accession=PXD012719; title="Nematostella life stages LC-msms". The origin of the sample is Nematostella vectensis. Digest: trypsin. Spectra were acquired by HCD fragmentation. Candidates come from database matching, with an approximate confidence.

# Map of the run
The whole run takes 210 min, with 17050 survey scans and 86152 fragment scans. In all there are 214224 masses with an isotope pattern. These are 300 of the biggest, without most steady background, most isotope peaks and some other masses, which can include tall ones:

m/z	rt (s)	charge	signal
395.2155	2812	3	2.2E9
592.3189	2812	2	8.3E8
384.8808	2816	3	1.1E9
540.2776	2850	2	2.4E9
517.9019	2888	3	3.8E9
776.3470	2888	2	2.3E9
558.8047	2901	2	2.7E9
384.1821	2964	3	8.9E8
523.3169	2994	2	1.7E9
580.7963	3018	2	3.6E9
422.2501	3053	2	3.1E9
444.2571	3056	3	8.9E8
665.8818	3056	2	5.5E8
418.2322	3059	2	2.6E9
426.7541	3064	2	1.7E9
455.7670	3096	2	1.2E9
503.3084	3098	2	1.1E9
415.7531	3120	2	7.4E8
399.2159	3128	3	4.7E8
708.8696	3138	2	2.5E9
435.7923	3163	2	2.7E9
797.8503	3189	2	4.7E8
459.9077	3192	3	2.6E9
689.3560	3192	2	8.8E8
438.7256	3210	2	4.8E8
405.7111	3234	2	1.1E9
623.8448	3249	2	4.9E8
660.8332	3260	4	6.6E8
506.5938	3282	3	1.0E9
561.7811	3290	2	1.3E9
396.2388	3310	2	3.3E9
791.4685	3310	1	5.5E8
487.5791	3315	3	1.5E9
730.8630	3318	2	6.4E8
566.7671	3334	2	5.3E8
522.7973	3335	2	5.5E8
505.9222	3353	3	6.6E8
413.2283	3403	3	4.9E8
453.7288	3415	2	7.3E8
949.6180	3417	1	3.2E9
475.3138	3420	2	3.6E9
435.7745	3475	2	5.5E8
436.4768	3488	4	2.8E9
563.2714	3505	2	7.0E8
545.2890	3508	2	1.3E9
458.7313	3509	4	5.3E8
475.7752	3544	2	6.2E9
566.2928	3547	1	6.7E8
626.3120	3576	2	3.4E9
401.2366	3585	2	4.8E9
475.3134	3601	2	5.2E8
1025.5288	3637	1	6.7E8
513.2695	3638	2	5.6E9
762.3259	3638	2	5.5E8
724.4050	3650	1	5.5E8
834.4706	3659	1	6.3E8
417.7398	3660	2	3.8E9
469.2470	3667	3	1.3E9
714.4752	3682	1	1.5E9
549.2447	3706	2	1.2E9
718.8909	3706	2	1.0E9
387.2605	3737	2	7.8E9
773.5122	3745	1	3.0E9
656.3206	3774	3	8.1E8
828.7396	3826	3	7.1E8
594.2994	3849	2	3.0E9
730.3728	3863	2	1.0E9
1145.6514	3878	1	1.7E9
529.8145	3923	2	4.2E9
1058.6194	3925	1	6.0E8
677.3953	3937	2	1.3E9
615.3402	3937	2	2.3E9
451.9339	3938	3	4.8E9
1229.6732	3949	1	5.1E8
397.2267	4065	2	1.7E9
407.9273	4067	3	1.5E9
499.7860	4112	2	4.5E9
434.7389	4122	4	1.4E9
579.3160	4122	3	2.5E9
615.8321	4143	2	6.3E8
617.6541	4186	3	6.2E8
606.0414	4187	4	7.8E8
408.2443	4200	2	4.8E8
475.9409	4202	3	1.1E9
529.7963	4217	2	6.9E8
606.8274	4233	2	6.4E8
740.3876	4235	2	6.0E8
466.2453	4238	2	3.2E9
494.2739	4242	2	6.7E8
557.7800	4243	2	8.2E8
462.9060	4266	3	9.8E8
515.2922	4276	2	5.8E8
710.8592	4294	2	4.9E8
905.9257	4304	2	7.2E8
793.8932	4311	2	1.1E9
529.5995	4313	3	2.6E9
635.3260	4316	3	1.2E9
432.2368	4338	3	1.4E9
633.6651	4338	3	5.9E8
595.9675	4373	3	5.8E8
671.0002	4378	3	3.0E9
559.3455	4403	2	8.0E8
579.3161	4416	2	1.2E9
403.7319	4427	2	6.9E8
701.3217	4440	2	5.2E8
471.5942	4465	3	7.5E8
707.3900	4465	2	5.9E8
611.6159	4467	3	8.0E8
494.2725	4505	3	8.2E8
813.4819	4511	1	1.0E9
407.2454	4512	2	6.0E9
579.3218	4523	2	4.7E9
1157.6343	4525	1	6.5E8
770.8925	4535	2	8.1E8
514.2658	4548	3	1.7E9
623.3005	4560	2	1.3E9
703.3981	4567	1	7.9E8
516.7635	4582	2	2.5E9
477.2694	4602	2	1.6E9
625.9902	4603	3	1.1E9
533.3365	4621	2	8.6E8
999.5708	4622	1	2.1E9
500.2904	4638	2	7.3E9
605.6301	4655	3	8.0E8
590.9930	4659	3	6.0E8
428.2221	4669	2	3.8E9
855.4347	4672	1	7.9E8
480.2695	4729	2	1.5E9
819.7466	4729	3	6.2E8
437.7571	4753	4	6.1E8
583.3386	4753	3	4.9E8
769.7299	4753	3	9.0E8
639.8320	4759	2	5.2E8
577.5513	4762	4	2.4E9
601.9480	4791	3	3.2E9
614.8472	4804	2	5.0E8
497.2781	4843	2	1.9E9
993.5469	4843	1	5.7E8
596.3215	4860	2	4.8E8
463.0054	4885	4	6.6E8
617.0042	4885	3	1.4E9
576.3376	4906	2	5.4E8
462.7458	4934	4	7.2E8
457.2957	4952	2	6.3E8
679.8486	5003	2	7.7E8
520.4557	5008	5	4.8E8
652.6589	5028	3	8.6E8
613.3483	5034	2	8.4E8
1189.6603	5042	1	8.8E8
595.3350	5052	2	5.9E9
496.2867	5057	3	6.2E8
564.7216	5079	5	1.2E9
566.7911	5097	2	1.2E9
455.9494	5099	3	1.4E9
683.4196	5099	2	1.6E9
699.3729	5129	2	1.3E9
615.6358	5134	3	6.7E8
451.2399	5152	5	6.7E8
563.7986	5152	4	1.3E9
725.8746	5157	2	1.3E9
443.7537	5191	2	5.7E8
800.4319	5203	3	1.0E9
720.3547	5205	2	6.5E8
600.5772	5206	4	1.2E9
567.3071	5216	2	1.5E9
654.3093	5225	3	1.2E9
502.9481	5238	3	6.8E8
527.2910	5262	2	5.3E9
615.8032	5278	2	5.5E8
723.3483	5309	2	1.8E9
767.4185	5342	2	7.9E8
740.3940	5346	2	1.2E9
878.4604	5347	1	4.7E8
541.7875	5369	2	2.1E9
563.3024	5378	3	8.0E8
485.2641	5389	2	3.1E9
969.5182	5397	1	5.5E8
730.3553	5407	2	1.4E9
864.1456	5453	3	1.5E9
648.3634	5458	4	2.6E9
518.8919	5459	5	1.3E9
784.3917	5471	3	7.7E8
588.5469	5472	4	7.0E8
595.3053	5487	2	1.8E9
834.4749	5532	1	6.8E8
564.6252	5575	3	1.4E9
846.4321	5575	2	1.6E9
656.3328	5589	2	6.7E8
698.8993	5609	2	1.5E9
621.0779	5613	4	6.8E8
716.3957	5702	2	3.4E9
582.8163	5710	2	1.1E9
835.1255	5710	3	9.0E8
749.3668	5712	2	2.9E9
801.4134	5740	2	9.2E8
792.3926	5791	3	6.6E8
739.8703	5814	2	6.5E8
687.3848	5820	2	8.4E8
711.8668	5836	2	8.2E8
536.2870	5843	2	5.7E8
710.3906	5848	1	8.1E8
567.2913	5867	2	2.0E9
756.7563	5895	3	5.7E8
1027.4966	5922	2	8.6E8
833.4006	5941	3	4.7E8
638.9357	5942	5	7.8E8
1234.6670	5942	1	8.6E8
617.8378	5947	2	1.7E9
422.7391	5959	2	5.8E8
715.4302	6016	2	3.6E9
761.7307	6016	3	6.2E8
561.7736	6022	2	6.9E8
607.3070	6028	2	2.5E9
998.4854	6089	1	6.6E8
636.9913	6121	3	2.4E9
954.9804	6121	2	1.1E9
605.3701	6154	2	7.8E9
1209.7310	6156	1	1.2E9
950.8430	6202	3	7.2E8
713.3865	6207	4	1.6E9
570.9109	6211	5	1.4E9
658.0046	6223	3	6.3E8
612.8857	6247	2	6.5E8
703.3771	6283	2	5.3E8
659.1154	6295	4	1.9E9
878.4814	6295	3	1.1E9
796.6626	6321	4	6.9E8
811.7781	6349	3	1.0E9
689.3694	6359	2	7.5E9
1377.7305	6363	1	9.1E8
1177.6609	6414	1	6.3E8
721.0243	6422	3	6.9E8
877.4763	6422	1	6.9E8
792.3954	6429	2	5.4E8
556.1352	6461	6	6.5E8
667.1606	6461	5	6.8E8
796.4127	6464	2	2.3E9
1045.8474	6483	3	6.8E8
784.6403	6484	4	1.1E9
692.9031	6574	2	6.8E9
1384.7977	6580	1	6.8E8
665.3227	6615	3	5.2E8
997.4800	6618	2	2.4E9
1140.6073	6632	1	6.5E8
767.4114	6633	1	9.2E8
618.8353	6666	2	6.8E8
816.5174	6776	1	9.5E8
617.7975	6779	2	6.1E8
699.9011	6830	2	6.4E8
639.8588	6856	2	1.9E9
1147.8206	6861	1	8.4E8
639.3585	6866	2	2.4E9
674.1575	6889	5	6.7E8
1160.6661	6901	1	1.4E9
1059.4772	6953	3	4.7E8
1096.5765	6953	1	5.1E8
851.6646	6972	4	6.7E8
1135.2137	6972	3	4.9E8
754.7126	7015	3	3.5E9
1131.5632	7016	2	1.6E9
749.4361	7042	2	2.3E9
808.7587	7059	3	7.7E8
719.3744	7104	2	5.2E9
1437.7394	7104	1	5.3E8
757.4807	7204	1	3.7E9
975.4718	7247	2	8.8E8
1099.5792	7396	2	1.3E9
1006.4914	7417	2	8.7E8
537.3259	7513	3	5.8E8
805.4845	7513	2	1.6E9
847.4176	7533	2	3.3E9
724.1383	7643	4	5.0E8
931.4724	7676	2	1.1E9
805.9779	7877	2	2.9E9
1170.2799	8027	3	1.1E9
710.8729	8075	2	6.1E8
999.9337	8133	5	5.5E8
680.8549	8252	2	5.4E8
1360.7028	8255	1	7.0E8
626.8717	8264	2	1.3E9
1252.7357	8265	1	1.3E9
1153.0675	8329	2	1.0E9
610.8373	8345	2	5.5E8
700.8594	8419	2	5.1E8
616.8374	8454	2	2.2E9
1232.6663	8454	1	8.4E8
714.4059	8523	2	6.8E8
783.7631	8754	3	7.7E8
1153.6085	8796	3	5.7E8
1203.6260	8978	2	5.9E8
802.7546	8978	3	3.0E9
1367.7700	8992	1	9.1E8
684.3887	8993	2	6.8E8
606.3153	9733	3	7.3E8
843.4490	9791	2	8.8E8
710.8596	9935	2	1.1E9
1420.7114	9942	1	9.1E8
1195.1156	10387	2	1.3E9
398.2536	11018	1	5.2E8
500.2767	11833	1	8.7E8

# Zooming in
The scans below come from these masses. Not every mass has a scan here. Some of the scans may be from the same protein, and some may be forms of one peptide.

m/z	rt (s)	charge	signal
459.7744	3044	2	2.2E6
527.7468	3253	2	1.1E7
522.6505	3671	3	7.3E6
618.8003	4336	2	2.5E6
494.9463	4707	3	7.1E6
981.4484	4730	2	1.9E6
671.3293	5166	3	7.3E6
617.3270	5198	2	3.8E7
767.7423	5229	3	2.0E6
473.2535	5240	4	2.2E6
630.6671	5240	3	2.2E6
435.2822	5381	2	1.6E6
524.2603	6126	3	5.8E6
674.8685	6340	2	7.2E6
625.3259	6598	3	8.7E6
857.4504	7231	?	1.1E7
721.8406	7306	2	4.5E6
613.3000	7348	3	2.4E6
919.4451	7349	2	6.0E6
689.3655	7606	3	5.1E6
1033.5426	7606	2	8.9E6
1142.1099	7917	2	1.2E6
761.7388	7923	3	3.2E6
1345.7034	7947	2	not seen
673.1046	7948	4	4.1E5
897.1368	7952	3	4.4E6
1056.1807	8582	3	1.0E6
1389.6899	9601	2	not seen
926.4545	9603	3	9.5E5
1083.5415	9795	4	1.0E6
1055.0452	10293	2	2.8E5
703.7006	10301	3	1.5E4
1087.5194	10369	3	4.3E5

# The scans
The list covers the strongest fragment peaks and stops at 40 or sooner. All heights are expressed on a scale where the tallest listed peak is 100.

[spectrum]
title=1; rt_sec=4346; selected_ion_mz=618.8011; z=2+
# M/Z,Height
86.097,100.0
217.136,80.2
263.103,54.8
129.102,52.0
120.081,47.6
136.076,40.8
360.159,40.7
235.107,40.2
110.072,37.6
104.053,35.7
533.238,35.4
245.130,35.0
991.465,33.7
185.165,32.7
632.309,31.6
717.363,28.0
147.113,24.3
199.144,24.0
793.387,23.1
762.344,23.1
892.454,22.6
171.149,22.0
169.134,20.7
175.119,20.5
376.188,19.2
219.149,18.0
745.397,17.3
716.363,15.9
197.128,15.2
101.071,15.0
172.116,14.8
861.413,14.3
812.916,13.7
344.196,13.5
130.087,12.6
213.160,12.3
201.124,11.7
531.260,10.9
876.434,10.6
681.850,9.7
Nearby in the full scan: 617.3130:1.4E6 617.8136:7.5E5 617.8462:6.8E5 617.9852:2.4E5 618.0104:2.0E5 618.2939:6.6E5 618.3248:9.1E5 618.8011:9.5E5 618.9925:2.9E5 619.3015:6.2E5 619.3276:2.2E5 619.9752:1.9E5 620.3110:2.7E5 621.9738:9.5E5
Shortlist:
#1 MIDMLTANNGR with an M+1 precursor (very likely)
Fragment matches: y1 at 175.119, y5 at 531.260, y6 at 632.309, y7 at 745.397, y8 at 876.434, y9 at 991.465, b2 at 245.130, b3 at 360.159, a2 at 217.136, Imm-L/I at 86.097, Imm-M at 104.053
Probably mixed in: DFLVTQPEC[Carbamidomethyl]K [z=2] - y1 at 147.113, b2 at 263.103, b3 at 376.188, y4 at 533.238, y6 at 762.344, y7 at 861.413

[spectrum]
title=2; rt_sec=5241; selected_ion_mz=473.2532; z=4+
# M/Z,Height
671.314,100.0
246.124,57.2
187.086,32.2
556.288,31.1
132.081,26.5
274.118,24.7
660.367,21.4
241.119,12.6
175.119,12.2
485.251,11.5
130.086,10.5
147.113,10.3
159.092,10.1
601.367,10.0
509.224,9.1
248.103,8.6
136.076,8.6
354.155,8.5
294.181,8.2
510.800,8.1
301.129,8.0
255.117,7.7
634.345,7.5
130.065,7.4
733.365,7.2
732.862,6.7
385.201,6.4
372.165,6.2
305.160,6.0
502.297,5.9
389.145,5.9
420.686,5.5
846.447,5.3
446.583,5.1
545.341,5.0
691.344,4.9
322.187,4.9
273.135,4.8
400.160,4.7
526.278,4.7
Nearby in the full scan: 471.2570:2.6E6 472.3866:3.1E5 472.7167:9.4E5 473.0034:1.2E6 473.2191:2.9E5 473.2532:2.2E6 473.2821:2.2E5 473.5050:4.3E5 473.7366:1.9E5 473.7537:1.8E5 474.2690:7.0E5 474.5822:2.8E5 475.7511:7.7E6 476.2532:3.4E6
Shortlist:
#1 HYAHLFIRDPMTLFK with an M+1 precursor (near certain)
Fragment matches: y1 at 147.113, y2 at 294.181, y10(2+) at 634.345, b2 at 301.129, b3 at 372.165, b4 at 509.224, b4(2+) at 255.117, b9(3+) at 385.201, b11(2+) at 691.344, y1-17 at 130.086, b3-18 at 354.155, b12-18(2+) at 732.862, a2 at 273.135, internal AHL at 322.187, internal YAHL at 485.251, Imm-Y at 136.076, b12-18(2+) M+1 at 733.365

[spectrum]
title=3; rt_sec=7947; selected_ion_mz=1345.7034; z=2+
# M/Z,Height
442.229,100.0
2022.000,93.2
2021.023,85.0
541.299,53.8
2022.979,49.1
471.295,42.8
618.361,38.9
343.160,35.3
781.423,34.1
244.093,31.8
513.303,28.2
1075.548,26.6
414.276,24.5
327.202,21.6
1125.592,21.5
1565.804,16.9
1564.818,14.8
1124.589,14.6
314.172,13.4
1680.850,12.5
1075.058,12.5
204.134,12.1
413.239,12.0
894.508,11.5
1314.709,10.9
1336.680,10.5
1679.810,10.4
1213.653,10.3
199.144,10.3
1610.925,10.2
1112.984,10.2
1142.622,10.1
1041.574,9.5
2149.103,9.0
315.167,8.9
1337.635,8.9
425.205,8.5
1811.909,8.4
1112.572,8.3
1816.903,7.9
Shortlist:
#1 VVQDVKPLMDSYTATFLYFGPLGK with an M+1 precursor (near certain)
Fragment matches: y2 at 204.134, y5 at 471.295, y6 at 618.361, y7 at 781.423, y8 at 894.508, y9 at 1041.574, y10 at 1142.622, y11 at 1213.653, y12 at 1314.709, y14 at 1564.818, y18 at 2021.023, y19 at 2149.103, y19(2+) at 1075.058, y20(2+) at 1124.589, b2 at 199.144, b3 at 327.202, b4 at 442.229, b5 at 541.299, b10 at 1125.592, b4-17 at 425.205, a5 at 513.303, p-17(2+) at 1336.680, internal QD at 244.093, internal VQD at 343.160

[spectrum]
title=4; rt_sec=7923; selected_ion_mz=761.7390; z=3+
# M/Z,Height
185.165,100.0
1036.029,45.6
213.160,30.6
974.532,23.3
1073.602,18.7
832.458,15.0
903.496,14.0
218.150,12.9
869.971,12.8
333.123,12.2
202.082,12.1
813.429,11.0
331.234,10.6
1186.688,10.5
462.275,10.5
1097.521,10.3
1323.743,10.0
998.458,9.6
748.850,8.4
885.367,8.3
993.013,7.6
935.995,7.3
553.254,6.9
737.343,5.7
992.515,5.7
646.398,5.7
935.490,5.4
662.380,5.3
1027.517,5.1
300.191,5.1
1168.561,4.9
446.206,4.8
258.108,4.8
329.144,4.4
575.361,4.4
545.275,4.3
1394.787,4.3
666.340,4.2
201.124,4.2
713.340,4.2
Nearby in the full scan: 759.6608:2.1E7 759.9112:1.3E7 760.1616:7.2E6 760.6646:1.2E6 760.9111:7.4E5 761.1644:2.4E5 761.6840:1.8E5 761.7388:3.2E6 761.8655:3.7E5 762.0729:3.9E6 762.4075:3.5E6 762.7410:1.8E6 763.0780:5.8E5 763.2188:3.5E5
Shortlist:
#1 VISNMLC[Carbamidomethyl]AAHLVAAGEALMLAK (near certain)
Fragment matches: y2 at 218.150, y3 at 331.234, y4 at 462.275, y5 at 575.361, y6 at 646.398, y8 at 832.458, y9 at 903.496, y10 at 974.532, y11 at 1073.602, y12 at 1186.688, y13 at 1323.743, y13(2+) at 662.380, y14 at 1394.787, y16(2+) at 813.429, y17(2+) at 869.971, y18(2+) at 935.490, y19(2+) at 992.515, y20(2+) at 1036.029, b2 at 213.160, b3 at 300.191, b5 at 545.275, b10 at 1097.521, y2-17 at 201.124, y20-17(2+) at 1027.517, a2 at 185.165, internal SN at 202.082, internal AGE at 258.108, internal AAGE at 329.144, internal SNM at 333.123, internal ISNM at 446.206, y18(2+) M+1 at 935.995, y19(2+) M+1 at 993.013

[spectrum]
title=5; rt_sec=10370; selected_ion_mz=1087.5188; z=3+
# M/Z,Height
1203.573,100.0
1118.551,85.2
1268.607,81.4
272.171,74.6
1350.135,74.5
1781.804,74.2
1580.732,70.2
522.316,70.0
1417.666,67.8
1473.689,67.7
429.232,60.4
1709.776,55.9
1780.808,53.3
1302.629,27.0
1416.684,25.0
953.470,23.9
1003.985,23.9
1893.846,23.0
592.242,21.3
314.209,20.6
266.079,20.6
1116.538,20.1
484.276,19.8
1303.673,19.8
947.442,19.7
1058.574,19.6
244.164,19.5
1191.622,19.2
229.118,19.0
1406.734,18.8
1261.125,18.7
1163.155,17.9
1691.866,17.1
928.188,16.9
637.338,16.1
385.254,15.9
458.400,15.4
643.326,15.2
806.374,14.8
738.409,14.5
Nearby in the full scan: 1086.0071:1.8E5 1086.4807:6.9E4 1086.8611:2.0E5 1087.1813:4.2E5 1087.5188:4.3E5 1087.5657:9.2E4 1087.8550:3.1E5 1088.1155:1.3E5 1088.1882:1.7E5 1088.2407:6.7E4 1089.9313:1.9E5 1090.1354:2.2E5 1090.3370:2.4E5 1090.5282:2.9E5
Shortlist:
#1 SLIDMYSDVLDLLAEYDVSYNTTDHLPR with an M+2 precursor (near certain)
Fragment matches: y2 at 272.171, y3 at 385.254, y4 at 522.316, y5 at 637.338, y8 at 953.470, y9 at 1116.538, y10 at 1203.573, y11 at 1302.629, y12 at 1417.666, y13 at 1580.732, y14 at 1709.776, y15 at 1780.808, y16(2+) at 947.442, y17(2+) at 1003.985, y22(2+) at 1268.607, y23(2+) at 1350.135, b3 at 314.209, b4 at 429.232, internal ID at 229.118, y15 M+1 at 1781.804

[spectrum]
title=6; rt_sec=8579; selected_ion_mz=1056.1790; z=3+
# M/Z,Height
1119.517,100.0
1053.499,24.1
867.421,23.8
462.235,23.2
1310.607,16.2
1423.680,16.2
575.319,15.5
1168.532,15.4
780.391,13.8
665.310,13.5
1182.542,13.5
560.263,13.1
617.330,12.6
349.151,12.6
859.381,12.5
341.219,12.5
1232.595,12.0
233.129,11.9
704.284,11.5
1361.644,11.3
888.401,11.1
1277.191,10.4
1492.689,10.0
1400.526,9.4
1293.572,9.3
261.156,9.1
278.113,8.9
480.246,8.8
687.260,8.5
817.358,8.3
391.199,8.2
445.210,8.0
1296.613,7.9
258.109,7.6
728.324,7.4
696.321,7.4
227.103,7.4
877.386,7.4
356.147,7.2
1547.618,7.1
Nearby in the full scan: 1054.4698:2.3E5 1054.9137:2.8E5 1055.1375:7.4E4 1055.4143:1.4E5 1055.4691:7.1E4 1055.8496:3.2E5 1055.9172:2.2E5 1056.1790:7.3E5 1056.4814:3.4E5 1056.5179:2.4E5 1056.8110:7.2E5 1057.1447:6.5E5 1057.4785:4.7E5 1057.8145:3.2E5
Shortlist:
#1 ILNYAPGPLDTDMNNIIQEWSYNQEVK with an M+1 precursor (likely)
#2 ILNYAPGPLDTDMN[Deamidated]NIIQEWSYNQEVK (long shot)
Fragment matches for the leading candidate: y5 at 617.330, y6 at 780.391, y7 at 867.421, y8 at 1053.499, y9 at 1182.542, y10 at 1310.607, y11 at 1423.680, b3 at 341.219, b5 at 575.319, y10-17 at 1293.572, internal NYA at 349.151, internal LNY at 391.199, internal LNYA at 462.235, internal PGPLD at 480.246

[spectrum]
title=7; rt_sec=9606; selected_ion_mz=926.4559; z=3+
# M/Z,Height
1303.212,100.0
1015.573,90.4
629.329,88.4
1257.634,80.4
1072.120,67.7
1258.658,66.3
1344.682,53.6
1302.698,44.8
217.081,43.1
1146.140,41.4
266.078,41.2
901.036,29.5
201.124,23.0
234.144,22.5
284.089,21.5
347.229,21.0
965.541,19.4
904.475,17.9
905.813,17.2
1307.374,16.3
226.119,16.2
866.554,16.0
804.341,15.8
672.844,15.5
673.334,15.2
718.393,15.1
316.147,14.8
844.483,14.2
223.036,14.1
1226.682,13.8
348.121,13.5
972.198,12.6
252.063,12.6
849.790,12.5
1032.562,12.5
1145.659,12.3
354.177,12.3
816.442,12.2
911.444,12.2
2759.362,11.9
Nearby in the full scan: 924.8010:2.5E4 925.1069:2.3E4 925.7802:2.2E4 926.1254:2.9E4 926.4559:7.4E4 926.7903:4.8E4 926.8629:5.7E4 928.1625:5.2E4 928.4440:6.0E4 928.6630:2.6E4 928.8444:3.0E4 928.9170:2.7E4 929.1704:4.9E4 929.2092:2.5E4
Shortlist:
#1 SEMLDEVLSLSDISPQQWEEIISK with an M+1 precursor (very likely)
Fragment matches: y2 at 234.144, y3 at 347.229, y6 at 718.393, y7 at 904.475, y10 at 1257.634, y10(2+) at 629.329, y11 at 1344.682, y11(2+) at 672.844, b2 at 217.081, b3 at 348.121, b7 at 804.341, internal LSD at 316.147, internal PQQ at 354.177

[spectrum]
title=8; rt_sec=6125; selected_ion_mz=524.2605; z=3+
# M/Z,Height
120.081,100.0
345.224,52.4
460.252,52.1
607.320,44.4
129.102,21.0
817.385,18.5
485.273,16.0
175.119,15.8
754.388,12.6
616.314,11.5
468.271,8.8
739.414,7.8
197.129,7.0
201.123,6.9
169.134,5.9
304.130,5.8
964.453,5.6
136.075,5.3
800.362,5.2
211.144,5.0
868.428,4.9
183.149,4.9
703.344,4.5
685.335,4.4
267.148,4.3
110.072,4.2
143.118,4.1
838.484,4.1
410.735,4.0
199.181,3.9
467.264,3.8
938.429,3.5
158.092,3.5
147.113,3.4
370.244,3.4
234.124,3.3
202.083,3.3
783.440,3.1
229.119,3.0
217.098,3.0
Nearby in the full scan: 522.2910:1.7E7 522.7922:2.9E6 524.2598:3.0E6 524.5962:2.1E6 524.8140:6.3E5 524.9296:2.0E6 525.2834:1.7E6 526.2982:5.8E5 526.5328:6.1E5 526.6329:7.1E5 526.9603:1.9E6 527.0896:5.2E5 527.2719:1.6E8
Shortlist:
#1 KAGLDMSNFFDGIR (near certain)
Fragment matches: y1 at 175.119, y3 at 345.224, y4 at 460.252, y5 at 607.320, y6 at 754.388, y7 at 868.428, b4 at 370.244, b5 at 485.273, b6 at 616.314, b7 at 703.344, b8 at 817.385, b9 at 964.453, y1-17 at 158.092, y8-17 at 938.429, b3-18(2+) at 120.081, b5-18 at 467.264, b7-18 at 685.335, b8-17 at 800.362, internal LD-28 at 201.123, internal SN at 202.083, internal LD at 229.119

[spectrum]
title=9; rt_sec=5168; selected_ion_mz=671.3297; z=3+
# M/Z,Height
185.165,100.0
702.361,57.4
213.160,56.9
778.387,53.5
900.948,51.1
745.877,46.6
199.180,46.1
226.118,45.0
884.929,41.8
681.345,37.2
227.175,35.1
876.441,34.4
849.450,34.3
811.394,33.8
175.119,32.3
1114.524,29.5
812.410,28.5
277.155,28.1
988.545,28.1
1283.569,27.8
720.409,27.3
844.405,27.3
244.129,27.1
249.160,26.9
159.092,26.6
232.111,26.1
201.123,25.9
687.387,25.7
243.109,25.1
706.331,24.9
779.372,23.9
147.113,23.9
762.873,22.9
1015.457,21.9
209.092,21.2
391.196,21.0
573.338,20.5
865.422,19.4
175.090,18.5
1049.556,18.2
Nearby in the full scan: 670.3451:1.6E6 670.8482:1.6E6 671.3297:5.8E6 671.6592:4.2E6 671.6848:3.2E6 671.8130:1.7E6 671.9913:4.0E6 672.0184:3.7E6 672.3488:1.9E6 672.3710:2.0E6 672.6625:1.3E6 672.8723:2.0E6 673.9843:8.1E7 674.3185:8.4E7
Shortlist:
#1 DKFMSPEEAKEFGLIDR (near certain)
Fragment matches: y1 at 175.119, y5 at 573.338, y6 at 720.409, y7 at 849.450, y12(2+) at 702.361, y13(2+) at 745.877, y14(2+) at 811.394, y15(2+) at 884.929, b2 at 244.129, b3 at 391.196, b6 at 706.331, b2-18 at 226.118

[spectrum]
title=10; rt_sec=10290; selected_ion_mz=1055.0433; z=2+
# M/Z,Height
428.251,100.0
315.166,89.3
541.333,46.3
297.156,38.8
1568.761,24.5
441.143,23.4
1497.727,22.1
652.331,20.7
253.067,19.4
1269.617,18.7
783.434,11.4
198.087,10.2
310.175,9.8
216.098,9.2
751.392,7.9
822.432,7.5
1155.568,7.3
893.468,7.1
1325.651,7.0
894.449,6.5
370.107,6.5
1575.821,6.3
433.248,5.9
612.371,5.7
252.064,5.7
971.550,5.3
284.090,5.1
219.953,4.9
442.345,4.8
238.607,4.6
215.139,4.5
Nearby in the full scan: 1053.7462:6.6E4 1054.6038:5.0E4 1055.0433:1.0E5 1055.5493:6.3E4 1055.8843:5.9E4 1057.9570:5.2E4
Shortlist:
#1 [Carbamyl]-ATVLLADINDFAAVNEVYK (very likely)
Fragment matches: y2 at 310.175, y5 at 652.331, y6 at 751.392, y7 at 822.432, y8 at 893.468, y10 at 1155.568, y11 at 1269.617, y13 at 1497.727, y14 at 1568.761, b2 at 216.098, b3 at 315.166, b4 at 428.251, b5 at 541.333, b6 at 612.371, b2-18 at 198.087, b3-18 at 297.156

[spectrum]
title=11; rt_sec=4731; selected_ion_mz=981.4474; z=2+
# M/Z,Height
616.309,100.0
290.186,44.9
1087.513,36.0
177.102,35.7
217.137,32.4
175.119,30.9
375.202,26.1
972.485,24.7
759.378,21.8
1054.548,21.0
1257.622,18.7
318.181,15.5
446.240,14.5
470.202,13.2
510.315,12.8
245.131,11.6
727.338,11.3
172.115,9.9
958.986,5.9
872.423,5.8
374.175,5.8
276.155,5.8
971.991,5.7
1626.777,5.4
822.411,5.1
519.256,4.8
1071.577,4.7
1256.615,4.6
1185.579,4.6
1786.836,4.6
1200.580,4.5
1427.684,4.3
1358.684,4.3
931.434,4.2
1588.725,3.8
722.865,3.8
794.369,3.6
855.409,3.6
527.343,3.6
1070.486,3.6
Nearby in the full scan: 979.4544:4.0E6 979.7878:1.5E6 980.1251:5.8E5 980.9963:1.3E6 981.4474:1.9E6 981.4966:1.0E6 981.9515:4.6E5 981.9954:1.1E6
Shortlist:
#1 MLEDDTGISQQQPGWEK (near certain)
Fragment matches: y2 at 276.155, y4 at 519.256, y5 at 616.309, y7 at 872.423, y9 at 1087.513, y11 at 1257.622, y14 at 1588.725, b2 at 245.131, b3 at 374.175, y6-17 at 727.338, y9-17 at 1070.486, a2 at 217.137, internal PGWE at 470.202

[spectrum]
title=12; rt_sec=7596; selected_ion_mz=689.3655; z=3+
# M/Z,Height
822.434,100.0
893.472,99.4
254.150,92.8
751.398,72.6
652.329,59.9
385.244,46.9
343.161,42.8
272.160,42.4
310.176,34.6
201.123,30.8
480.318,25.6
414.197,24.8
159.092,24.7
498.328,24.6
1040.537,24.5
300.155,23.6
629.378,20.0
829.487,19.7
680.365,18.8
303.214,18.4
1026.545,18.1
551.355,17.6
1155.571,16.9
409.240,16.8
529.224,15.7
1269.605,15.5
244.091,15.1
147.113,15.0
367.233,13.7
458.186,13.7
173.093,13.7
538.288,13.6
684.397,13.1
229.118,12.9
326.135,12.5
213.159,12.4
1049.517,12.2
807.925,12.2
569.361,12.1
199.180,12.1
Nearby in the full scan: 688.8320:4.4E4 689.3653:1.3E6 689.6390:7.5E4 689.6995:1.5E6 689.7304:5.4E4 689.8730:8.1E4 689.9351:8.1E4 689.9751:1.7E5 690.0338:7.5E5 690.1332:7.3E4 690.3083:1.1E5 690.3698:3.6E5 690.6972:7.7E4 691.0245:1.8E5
Relative to scan 10, this peptide measures about 43.00 Da lighter. Recurring here: scan 10's y2, y5, y6, y7, y8, y10 and y11. Shifted by that mass: that scan's b3 to 272.160, b4 to 385.244, b5 to 498.328, b6 to 569.361.
Shortlist:
#1 ATVLLADINDFAAVNEVYK (near certain)
Fragment matches: y1 at 147.113, y2 at 310.176, y3 at 409.240, y4 at 538.288, y5 at 652.329, y6 at 751.398, y7 at 822.434, y8 at 893.472, y9 at 1040.537, y10 at 1155.571, y11 at 1269.605, b2 at 173.093, b3 at 272.160, b4 at 385.244, b5 at 498.328, b6 at 569.361, b7 at 684.397, b10 at 1026.545, b3-18 at 254.150, b4-18 at 367.233, b5-18 at 480.318, b6-18 at 551.355, internal TV at 201.123, internal VL at 213.159, internal DI at 229.118, internal NE at 244.091, internal LAD at 300.155, internal DIN at 343.161, internal ADIN at 414.197, internal DIND at 458.186

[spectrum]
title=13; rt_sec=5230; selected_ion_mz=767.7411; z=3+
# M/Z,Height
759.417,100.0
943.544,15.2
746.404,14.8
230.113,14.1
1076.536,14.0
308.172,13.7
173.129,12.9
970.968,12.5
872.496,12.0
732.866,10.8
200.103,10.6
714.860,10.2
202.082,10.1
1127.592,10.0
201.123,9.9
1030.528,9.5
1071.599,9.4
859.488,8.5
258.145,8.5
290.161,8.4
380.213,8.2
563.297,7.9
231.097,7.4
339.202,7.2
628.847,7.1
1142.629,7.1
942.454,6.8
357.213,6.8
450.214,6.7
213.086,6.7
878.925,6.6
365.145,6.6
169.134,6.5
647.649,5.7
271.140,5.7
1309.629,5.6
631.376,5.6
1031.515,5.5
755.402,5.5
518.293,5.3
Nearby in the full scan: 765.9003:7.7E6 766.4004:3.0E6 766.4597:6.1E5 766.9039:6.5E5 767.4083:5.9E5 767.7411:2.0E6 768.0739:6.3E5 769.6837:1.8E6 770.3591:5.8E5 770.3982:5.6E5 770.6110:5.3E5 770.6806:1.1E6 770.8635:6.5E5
Shortlist:
#1 NSYEKPTPIQAQAIPVIMSGR with an M+1 precursor (near certain)
Fragment matches: y4 at 450.214, y5 at 563.297, y7 at 759.417, y7(2+) at 380.213, y8 at 872.496, y9 at 943.544, y10 at 1071.599, y11 at 1142.629, b2 at 202.082, b3 at 365.145, b9 at 1030.528, b13(2+) at 714.860, internal QA at 200.103, internal EK at 258.145, internal AQA at 271.140, internal PIQ at 339.202

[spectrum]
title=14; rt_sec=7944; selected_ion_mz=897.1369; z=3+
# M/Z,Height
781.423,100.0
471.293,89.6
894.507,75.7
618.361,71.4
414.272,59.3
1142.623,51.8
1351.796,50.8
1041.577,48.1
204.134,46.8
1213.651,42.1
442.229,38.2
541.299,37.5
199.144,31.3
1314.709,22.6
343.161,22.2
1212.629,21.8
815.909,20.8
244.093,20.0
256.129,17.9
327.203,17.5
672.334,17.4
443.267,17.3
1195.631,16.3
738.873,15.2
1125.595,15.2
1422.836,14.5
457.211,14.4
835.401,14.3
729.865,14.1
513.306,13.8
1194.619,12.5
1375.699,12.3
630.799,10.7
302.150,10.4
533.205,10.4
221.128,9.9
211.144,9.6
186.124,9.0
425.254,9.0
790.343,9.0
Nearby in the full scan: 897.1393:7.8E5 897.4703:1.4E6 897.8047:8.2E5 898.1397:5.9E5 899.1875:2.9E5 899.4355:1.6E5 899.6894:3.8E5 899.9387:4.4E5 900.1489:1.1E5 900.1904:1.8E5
Shortlist:
#1 VVQDVKPLMDSYTATFLYFGPLGK (near certain)
Fragment matches: y2 at 204.134, y4 at 414.272, y5 at 471.293, y6 at 618.361, y7 at 781.423, y8 at 894.507, y9 at 1041.577, y10 at 1142.623, y11 at 1213.651, y12 at 1314.709, b2 at 199.144, b3 at 327.203, b4 at 442.229, b5 at 541.299, b10 at 1125.595, b11 at 1212.629, b12 at 1375.699, b13(2+) at 738.873, y2-18 at 186.124, b11-18 at 1194.619, b13-18(2+) at 729.865, b15-18(2+) at 815.909, a5 at 513.306, internal PL at 211.144, internal QD at 244.093, internal FGP at 302.150, internal VQD at 343.161, internal PLMD at 457.211, b11-18 M+1 at 1195.631

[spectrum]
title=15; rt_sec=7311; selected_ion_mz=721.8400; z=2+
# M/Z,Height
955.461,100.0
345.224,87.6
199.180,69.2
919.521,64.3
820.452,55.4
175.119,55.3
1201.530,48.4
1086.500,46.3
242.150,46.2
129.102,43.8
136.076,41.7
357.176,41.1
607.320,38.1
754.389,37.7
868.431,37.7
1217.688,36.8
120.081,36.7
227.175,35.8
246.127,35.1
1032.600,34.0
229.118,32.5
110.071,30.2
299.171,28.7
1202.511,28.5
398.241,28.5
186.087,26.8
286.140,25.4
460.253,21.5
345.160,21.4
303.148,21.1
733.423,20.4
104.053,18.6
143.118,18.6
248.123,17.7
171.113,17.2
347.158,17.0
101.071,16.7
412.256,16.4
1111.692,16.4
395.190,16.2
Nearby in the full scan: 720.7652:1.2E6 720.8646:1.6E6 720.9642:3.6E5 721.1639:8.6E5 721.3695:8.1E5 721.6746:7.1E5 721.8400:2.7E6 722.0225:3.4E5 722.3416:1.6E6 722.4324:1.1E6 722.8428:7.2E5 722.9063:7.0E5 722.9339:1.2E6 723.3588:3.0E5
Relative to scan 8, this peptide measures about 128.09 Da lighter. Recurring here: that scan's y1, y3, y4, y5, y6 and y7. Shifted by that mass: scan 8's b4 to 242.150 (b3 here), b5 to 357.176 (b4 here).
Shortlist:
#1 AGLDMSNFFDGIR (near certain)
Fragment matches: y1 at 175.119, y3 at 345.224, y4 at 460.253, y5 at 607.320, y6 at 754.389, y7 at 868.431, y8 at 955.461, y9 at 1086.500, y10 at 1201.530, b3 at 242.150, b4 at 357.176, a2 at 101.071, internal GL-28 at 143.118, internal GL at 171.113, internal LD at 229.118, internal GLD at 286.140, Imm-M at 104.053, Imm-F at 120.081
Probably mixed in: LIGQIVSSVTASLR [z=2] - b2 at 227.175, b4 at 412.256, y7 at 733.423, y8 at 820.452, y9 at 919.521, y10 at 1032.600, y12 at 1217.688

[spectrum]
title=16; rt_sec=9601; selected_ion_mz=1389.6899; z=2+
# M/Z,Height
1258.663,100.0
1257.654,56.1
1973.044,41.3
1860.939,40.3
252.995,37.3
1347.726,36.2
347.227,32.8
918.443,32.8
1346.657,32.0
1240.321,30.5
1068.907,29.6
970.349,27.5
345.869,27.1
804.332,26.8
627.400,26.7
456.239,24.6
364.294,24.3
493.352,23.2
Shortlist:
#1 SEMLDEVLSLSDISPQQWEEIISK with an M+2 precursor (toss-up)
Fragment matches: y3 at 347.227, y10 at 1257.654, y17 at 1973.044, b7 at 804.332, y10 M+1 at 1258.663

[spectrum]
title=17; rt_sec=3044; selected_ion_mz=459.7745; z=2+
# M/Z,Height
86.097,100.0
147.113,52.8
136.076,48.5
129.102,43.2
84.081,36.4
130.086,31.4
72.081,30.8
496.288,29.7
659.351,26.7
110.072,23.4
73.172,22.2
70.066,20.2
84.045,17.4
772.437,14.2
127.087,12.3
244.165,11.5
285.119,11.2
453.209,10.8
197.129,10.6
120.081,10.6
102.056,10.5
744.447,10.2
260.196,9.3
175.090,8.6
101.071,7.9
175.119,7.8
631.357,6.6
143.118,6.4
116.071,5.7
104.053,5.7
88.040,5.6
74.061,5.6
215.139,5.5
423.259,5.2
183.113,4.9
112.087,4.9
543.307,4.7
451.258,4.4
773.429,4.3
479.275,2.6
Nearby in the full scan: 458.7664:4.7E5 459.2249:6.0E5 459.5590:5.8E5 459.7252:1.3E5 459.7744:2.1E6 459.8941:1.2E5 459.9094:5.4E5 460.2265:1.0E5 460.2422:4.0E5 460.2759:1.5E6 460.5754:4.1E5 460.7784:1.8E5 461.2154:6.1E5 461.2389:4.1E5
Shortlist:
#1 RLPEYLK (toss-up)
Fragment matches: y1 at 147.113, y2 at 260.196, y3 at 423.259, b4 at 496.288, b5 at 659.351, b6 at 772.437, y1-18 at 129.102, y1-17 at 130.086, a5 at 631.357, p-17(2+) at 451.258, Imm-P at 70.066, Imm-E-18 at 84.045, Imm-K-17 at 84.081, Imm-L/I at 86.097, Imm-E at 102.056, Imm-R-17 at 112.087, Imm-Y at 136.076

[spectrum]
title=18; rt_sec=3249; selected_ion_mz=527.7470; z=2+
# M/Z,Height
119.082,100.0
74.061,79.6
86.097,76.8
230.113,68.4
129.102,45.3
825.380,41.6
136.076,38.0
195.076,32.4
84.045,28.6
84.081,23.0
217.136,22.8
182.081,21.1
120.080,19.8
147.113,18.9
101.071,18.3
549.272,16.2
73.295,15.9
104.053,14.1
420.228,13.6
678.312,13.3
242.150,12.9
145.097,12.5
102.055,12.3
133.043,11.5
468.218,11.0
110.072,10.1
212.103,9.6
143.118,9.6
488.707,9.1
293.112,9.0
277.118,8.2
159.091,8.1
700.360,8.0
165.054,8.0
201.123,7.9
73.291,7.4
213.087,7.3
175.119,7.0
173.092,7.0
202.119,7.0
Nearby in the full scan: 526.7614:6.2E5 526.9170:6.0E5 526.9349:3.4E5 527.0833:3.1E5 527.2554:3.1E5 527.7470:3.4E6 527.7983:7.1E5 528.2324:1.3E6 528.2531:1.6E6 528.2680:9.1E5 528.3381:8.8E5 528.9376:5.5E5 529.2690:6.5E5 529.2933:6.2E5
Shortlist:
#1 TQFEEC[Carbamidomethyl]LK (near certain)
Fragment matches: y1 at 147.113, y3 at 420.228, y4 at 549.272, y5 at 678.312, y6 at 825.380, b2 at 230.113, y1-18 at 129.102, y7-18(2+) at 468.218, b2-18 at 212.103, b2-17 at 213.087, a1 at 74.061, a2 at 202.119, internal FE at 277.118, Imm-E-18 at 84.045, Imm-K-17 at 84.081, Imm-L/I at 86.097, Imm-Q at 101.071, Imm-E at 102.055, Imm-F at 120.080, Imm-C(cam) at 133.043

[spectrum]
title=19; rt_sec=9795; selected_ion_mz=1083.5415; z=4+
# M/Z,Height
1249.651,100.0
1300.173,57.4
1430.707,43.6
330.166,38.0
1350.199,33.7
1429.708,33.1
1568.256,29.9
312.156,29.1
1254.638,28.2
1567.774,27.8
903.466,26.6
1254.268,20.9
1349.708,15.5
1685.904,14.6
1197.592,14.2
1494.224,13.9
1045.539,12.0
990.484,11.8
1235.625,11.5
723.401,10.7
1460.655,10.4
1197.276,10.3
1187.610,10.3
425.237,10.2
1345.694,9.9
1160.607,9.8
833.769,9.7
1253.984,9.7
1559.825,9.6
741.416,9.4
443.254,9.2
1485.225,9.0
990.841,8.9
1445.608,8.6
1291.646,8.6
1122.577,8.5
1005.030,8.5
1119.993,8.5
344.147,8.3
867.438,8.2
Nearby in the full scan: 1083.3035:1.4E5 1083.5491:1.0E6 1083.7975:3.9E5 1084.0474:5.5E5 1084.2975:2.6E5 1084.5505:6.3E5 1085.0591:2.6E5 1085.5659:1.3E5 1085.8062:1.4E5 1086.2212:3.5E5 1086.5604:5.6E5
Shortlist:
#1 LDTLQGLLDDIFQ[Deamidated]C[Carbamidomethyl]VTPSAFSHSLLVNNAGSLGDLSRPMK (likely)
#2 LDTLQGLLDDIFQC[Carbamidomethyl]VTPSAFSHSLLVNNAGSLGDLSRPMK with an M+1 precursor (long shot)
Fragment matches for the leading candidate: y8 at 903.466, y11 at 1160.607, y13 at 1345.694, y19(2+) at 1005.030, y24(2+) at 1249.651, y25(2+) at 1300.173, y26(2+) at 1349.708, y27(2+) at 1429.708, y28(2+) at 1494.224, y29(2+) at 1567.774, y29(3+) at 1045.539, y33(3+) at 1197.592, b3 at 330.166, b4 at 443.254, b7 at 741.416, y25-17(2+) at 1291.646, b3-18 at 312.156, b4-18 at 425.237, b7-18 at 723.401, b27-17(2+) at 1485.225, internal LDD at 344.147, y26(2+) M+1 at 1350.199

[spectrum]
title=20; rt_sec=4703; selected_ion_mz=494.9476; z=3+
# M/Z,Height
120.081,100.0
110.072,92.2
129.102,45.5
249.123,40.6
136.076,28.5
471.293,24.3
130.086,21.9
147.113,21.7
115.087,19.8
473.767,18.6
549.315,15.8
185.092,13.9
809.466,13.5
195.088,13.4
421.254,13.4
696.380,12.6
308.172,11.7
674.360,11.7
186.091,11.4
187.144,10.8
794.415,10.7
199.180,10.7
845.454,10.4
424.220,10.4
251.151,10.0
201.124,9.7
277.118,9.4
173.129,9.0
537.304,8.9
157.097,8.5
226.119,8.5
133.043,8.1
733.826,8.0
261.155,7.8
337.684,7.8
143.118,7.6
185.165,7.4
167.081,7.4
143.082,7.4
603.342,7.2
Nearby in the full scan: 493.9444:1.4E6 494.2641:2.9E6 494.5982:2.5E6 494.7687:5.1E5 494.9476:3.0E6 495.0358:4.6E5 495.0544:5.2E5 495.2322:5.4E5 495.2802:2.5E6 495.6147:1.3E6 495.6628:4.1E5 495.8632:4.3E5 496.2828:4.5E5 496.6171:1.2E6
Shortlist:
#1 HGIIQFLHIYNK (near certain)
Fragment matches: y1 at 147.113, y2 at 261.155, y3 at 424.220, y4 at 537.304, y5 at 674.360, y5(2+) at 337.684, b2 at 195.088, b3 at 308.172, b4 at 421.254, b5 at 549.315, b6 at 696.380, b7 at 809.466, b8(2+) at 473.767, y1-18 at 129.102, y1-17 at 130.086, internal LH at 251.151, Imm-H at 110.072, Imm-F at 120.081, Imm-Y at 136.076

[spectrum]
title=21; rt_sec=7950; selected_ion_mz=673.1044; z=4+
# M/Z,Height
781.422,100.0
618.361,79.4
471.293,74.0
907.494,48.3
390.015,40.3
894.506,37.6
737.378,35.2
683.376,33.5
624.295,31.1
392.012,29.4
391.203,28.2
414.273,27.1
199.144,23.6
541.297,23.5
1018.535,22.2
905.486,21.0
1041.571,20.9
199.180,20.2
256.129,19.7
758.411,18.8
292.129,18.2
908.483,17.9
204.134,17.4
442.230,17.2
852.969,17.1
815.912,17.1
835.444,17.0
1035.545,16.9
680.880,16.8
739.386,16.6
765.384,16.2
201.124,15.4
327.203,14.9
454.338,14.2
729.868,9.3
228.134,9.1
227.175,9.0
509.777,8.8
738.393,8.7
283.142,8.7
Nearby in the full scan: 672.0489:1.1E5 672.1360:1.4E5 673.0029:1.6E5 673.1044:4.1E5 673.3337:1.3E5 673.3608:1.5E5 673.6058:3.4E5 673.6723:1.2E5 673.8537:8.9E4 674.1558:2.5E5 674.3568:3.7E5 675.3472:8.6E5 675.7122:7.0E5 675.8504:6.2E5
The same neutral mass as scan 14, at another charge and at about the same time. The peaks in common include scan 14's b5, y2, y4, y5, y6, y7, y8 and y9.
Shortlist:
#1 VVQDVKPLMDSYTATFLYFGPLGK (near certain)
Fragment matches: y2 at 204.134, y4 at 414.273, y5 at 471.293, y6 at 618.361, y7 at 781.422, y8 at 894.506, y9 at 1041.571, y13(2+) at 739.386, b2 at 199.144, b3 at 327.203, b4 at 442.230, b5 at 541.297, b13-18(2+) at 729.868, b14-18(2+) at 765.384, b15-18(2+) at 815.912, internal VQ at 228.134

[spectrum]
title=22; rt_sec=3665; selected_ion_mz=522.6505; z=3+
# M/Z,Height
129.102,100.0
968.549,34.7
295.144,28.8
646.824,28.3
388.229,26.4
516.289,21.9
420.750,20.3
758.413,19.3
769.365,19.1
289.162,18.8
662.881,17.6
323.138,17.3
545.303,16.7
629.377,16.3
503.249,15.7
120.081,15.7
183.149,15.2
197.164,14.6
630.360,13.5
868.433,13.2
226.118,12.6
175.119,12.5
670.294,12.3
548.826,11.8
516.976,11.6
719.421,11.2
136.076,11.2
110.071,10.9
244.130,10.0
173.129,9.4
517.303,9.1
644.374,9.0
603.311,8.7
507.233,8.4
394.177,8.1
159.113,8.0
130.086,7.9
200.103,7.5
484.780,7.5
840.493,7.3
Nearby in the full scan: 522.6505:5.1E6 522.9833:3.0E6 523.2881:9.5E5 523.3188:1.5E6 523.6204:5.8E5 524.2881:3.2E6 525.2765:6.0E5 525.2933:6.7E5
Shortlist:
#1 KILDKPIEIQVGGR (near certain)
Fragment matches: y1 at 175.119, y3 at 289.162, y4 at 388.229, y5 at 516.289, y6 at 629.377, y7 at 758.413, y9 at 968.549, y9(2+) at 484.780, y10(2+) at 548.826, y12(2+) at 662.881, y13(2+) at 719.421, p-17(3+) at 516.976

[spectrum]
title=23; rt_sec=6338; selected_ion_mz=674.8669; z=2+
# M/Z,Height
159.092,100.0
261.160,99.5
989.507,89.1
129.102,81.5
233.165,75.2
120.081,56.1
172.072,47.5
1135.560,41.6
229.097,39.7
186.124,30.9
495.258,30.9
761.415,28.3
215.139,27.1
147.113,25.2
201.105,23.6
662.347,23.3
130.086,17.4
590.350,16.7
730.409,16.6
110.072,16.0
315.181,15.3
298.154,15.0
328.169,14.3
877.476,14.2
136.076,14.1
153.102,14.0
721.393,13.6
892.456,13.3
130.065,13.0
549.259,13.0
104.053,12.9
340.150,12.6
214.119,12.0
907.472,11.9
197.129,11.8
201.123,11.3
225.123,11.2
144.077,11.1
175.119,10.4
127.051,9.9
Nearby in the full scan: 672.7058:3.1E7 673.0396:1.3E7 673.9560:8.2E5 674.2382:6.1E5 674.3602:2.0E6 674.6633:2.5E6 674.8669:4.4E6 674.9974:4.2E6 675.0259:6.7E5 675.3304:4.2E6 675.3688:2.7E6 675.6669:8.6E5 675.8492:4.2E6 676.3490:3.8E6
Shortlist:
#1 FLVPMVIESTGR (near certain)
Fragment matches: y1 at 175.119, y5 at 549.259, y6 at 662.347, y7 at 761.415, y8 at 892.456, y9 at 989.507, y9(2+) at 495.258, b2 at 261.160, y3-18 at 315.181, a2 at 233.165, internal VP at 197.129, internal VPM at 328.169, Imm-M at 104.053, Imm-F at 120.081
Probably mixed in: NGGWGTWKPMWMTGATLK [z=3] - y1 at 147.113, b2 at 172.072, y6 at 590.350, y7 at 721.393, y8 at 907.472, y10 at 1135.560

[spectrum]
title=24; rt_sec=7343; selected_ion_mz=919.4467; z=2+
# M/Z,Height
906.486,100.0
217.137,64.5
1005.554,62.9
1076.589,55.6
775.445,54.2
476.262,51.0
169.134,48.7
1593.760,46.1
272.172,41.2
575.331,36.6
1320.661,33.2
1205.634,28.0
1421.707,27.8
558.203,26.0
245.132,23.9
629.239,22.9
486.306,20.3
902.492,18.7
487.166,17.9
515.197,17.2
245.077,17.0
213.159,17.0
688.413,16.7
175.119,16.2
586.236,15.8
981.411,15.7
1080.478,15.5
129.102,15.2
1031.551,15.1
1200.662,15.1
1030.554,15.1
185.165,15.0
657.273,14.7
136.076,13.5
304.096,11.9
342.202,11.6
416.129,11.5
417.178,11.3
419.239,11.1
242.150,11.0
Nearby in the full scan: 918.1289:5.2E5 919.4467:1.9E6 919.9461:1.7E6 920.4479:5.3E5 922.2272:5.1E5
Shortlist:
#1 IMGDTDEAVMSIVGFPR (near certain)
Fragment matches: y1 at 175.119, y2 at 272.172, y3 at 419.239, y4 at 476.262, y5 at 575.331, y6 at 688.413, y7 at 775.445, y8 at 906.486, y9 at 1005.554, y10 at 1076.589, y11 at 1205.634, y12 at 1320.661, y13 at 1421.707, y15 at 1593.760, b2 at 245.132, b4 at 417.178, a2 at 217.137, internal DE at 245.077, internal MGD at 304.096
Probably mixed in: IVEFFGIQSSELPTIR [z=2] - b2 at 213.159, b3 at 342.202, y4 at 486.306, y8 at 902.492, y9 at 1030.554, y11 at 1200.662

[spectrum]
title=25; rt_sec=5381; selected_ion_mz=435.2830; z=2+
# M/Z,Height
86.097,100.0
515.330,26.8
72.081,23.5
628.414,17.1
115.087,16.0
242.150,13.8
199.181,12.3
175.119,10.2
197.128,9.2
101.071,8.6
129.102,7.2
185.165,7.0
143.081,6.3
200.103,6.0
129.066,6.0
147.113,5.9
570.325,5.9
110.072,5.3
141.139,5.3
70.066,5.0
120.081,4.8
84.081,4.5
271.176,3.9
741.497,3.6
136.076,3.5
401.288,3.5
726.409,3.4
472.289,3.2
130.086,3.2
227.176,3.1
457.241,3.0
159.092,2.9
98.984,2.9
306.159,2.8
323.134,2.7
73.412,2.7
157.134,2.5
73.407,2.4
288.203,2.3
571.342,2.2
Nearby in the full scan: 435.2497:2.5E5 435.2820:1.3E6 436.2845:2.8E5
Shortlist:
#1 GALINLLR (very likely)
Fragment matches: y1 at 175.119, y2 at 288.203, y3 at 401.288, y4 at 515.330, y5 at 628.414, y6 at 741.497, b2 at 129.066, b3 at 242.150, y2-17 at 271.176, a2 at 101.071, internal LI-28 at 199.181, internal LI at 227.176, Imm-L/I at 86.097

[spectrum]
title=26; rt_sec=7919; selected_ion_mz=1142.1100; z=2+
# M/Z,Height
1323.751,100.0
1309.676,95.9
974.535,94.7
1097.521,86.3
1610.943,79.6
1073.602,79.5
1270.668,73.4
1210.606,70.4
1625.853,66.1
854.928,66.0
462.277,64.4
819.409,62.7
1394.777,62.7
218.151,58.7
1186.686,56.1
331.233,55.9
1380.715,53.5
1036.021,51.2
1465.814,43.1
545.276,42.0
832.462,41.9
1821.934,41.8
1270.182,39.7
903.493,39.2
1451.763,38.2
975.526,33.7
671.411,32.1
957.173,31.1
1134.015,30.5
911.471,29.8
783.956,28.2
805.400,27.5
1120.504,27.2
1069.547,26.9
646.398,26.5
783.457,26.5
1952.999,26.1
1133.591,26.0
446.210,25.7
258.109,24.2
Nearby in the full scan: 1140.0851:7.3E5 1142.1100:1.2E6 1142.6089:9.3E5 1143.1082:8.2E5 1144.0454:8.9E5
Same neutral mass as scan 4, at another charge and at about the same time. Shared peaks include that scan's y8, y9, y10, y11, y12, y13, y14 and y20(2+).
Shortlist:
#1 VISNMLC[Carbamidomethyl]AAHLVAAGEALMLAK (near certain)
Fragment matches: y2 at 218.151, y3 at 331.233, y4 at 462.277, y6 at 646.398, y8 at 832.462, y9 at 903.493, y10 at 974.535, y11 at 1073.602, y12 at 1186.686, y13 at 1323.751, y14 at 1394.777, y15 at 1465.814, y16 at 1625.853, y20(2+) at 1036.021, b5 at 545.276, b10 at 1097.521, b11 at 1210.606, b12 at 1309.676, b13 at 1380.715, b14 at 1451.763, b16(2+) at 819.409, b17(2+) at 854.928, b18 at 1821.934, b18(2+) at 911.471, b19 at 1952.999, p-17(2+) at 1133.591, internal AGE at 258.109, internal ISNM at 446.210

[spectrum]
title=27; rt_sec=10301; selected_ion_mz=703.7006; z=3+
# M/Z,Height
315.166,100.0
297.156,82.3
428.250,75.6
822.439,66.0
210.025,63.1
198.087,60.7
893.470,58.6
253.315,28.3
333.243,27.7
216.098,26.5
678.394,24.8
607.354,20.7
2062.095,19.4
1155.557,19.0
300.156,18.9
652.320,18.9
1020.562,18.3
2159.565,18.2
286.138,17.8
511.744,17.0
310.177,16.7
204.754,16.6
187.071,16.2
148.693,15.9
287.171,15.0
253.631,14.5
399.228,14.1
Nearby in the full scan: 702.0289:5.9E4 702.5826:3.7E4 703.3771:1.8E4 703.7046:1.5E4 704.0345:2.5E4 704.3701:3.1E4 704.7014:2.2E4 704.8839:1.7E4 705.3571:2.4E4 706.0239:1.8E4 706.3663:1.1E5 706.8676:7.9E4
Shortlist:
#1 [Carbamyl]-ATVLLADINDFAAVNEVYK (toss-up)
Fragment matches: y2 at 310.177, y7 at 822.439, y8 at 893.470, y10 at 1155.557, b2 at 216.098, b3 at 315.166, b4 at 428.250, b2-18 at 198.087, b3-18 at 297.156, a3 at 287.171, internal AD at 187.071, internal LAD at 300.156

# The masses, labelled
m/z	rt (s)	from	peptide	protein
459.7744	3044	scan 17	RLPEYLK (only a guess)	Uncharacterized protein (A7RVK1), if the peptide is right
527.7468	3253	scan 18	TQFEEC[Carbamidomethyl]LK	Uncharacterized protein (A7RVK1)
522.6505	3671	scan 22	KILDKPIEIQVGGR	Probable ATP-dependent RNA helicase DDX46 (A7S034)
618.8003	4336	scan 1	MIDMLTANNGR with an M+1 precursor	Probable ATP-dependent RNA helicase DDX46 (A7S034)
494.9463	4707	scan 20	HGIIQFLHIYNK	Glutamate--cysteine ligase (A7RQE0)
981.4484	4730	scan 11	MLEDDTGISQQQPGWEK	3-hydroxyisobutyrate dehydrogenase (A7RG59)
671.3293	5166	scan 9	DKFMSPEEAKEFGLIDR	ATP-dependent Clp protease proteolytic subunit (A7SRG8)
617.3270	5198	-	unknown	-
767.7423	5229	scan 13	NSYEKPTPIQAQAIPVIMSGR with an M+1 precursor	Probable ATP-dependent RNA helicase DDX46 (A7S034)
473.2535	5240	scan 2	HYAHLFIRDPMTLFK with an M+1 precursor	Glutamate--cysteine ligase (A7RQE0)
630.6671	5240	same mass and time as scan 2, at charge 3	HYAHLFIRDPMTLFK with an M+1 precursor	Glutamate--cysteine ligase (A7RQE0)
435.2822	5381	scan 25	GALINLLR	Nucleolar GTP-binding protein 2 (A7S4K1)
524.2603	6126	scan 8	KAGLDMSNFFDGIR	3-hydroxyisobutyrate dehydrogenase (A7RG59)
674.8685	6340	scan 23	FLVPMVIESTGR	ATP-dependent Clp protease proteolytic subunit (A7SRG8)
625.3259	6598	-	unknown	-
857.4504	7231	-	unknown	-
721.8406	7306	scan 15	AGLDMSNFFDGIR	3-hydroxyisobutyrate dehydrogenase (A7RG59)
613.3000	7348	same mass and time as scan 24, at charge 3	IMGDTDEAVMSIVGFPR	Glutamate--cysteine ligase (A7RQE0)
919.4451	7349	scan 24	IMGDTDEAVMSIVGFPR	Glutamate--cysteine ligase (A7RQE0)
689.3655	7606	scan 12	ATVLLADINDFAAVNEVYK	2-iminobutanoate/2-iminopropanoate deaminase (A7S2C7)
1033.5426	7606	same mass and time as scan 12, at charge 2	ATVLLADINDFAAVNEVYK	2-iminobutanoate/2-iminopropanoate deaminase (A7S2C7)
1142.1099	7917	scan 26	VISNMLC[Carbamidomethyl]AAHLVAAGEALMLAK	3-hydroxyisobutyrate dehydrogenase (A7RG59)
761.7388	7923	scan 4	VISNMLC[Carbamidomethyl]AAHLVAAGEALMLAK	3-hydroxyisobutyrate dehydrogenase (A7RG59)
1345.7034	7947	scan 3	VVQDVKPLMDSYTATFLYFGPLGK with an M+1 precursor	3-hydroxyisobutyrate dehydrogenase (A7RG59)
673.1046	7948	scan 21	VVQDVKPLMDSYTATFLYFGPLGK	3-hydroxyisobutyrate dehydrogenase (A7RG59)
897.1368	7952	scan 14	VVQDVKPLMDSYTATFLYFGPLGK	3-hydroxyisobutyrate dehydrogenase (A7RG59)
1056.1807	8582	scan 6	ILNYAPGPLDTDMNNIIQEWSYNQEVK with an M+1 precursor (uncertain)	Sepiapterin reductase (A7RQ68)
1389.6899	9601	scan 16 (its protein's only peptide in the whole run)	SEMLDEVLSLSDISPQQWEEIISK with an M+2 precursor (uncertain)	Dynamin-like GTPase OPA1, mitochondrial (A7S7A7), if the peptide is right (rests on one peptide)
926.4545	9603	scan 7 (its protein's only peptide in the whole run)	SEMLDEVLSLSDISPQQWEEIISK with an M+1 precursor	Dynamin-like GTPase OPA1, mitochondrial (A7S7A7) (rests on one peptide)
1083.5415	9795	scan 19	LDTLQGLLDDIFQ[Deamidated]C[Carbamidomethyl]VTPSAFSHSLLVNNAGSLGDLSRPMK (uncertain)	Sepiapterin reductase (A7RQ68)
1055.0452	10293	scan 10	[Carbamyl]-ATVLLADINDFAAVNEVYK	2-iminobutanoate/2-iminopropanoate deaminase (A7S2C7)
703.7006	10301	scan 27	[Carbamyl]-ATVLLADINDFAAVNEVYK (only a guess)	2-iminobutanoate/2-iminopropanoate deaminase (A7S2C7), if the peptide is right
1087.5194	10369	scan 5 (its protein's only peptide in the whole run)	SLIDMYSDVLDLLAEYDVSYNTTDHLPR with an M+2 precursor	Dynamin-like GTPase OPA1, mitochondrial (A7S7A7) (rests on one peptide)

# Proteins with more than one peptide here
- Scans 1, 13 and 22: 3 peptides of Probable ATP-dependent RNA helicase DDX46 (NEMVEDRAFT_v1g164776, A7S034). These scans cover residues 155-175, 271-281 and 338-351 of its 794 residues.
- Scans 2, 20 and 24: 3 peptides of Glutamate--cysteine ligase (NEMVEDRAFT_v1g180776, A7RQE0). These scans cover residues 25-36, 134-150 and 372-386 of its 639 residues.
- Scans 3, 4, 8, 11, 14, 15, 21 and 26: 5 peptides of 3-hydroxyisobutyrate dehydrogenase (NEMVEDRAFT_v1g238019, A7RG59). These scans cover residues 162-185, 191-226 and 303-319 of its 341 residues.
- Scans 5 and 7: 2 peptides of Dynamin-like GTPase OPA1, mitochondrial (NEMVEDRAFT_v1g167327, A7S7A7). These scans cover residues 4-31 and 340-363 of its 702 residues. Scan 16 may belong here too.
- Scans 6 and 19: 2 peptides of Sepiapterin reductase (NEMVEDRAFT_v1g161481, A7RQ68). These scans cover residues 76-115 and 193-219 of its 257 residues.
- Scans 9 and 23: 2 peptides of ATP-dependent Clp protease proteolytic subunit (NEMVEDRAFT_v1g192713, A7SRG8). These scans cover residues 26-37 and 196-212 of its 228 residues.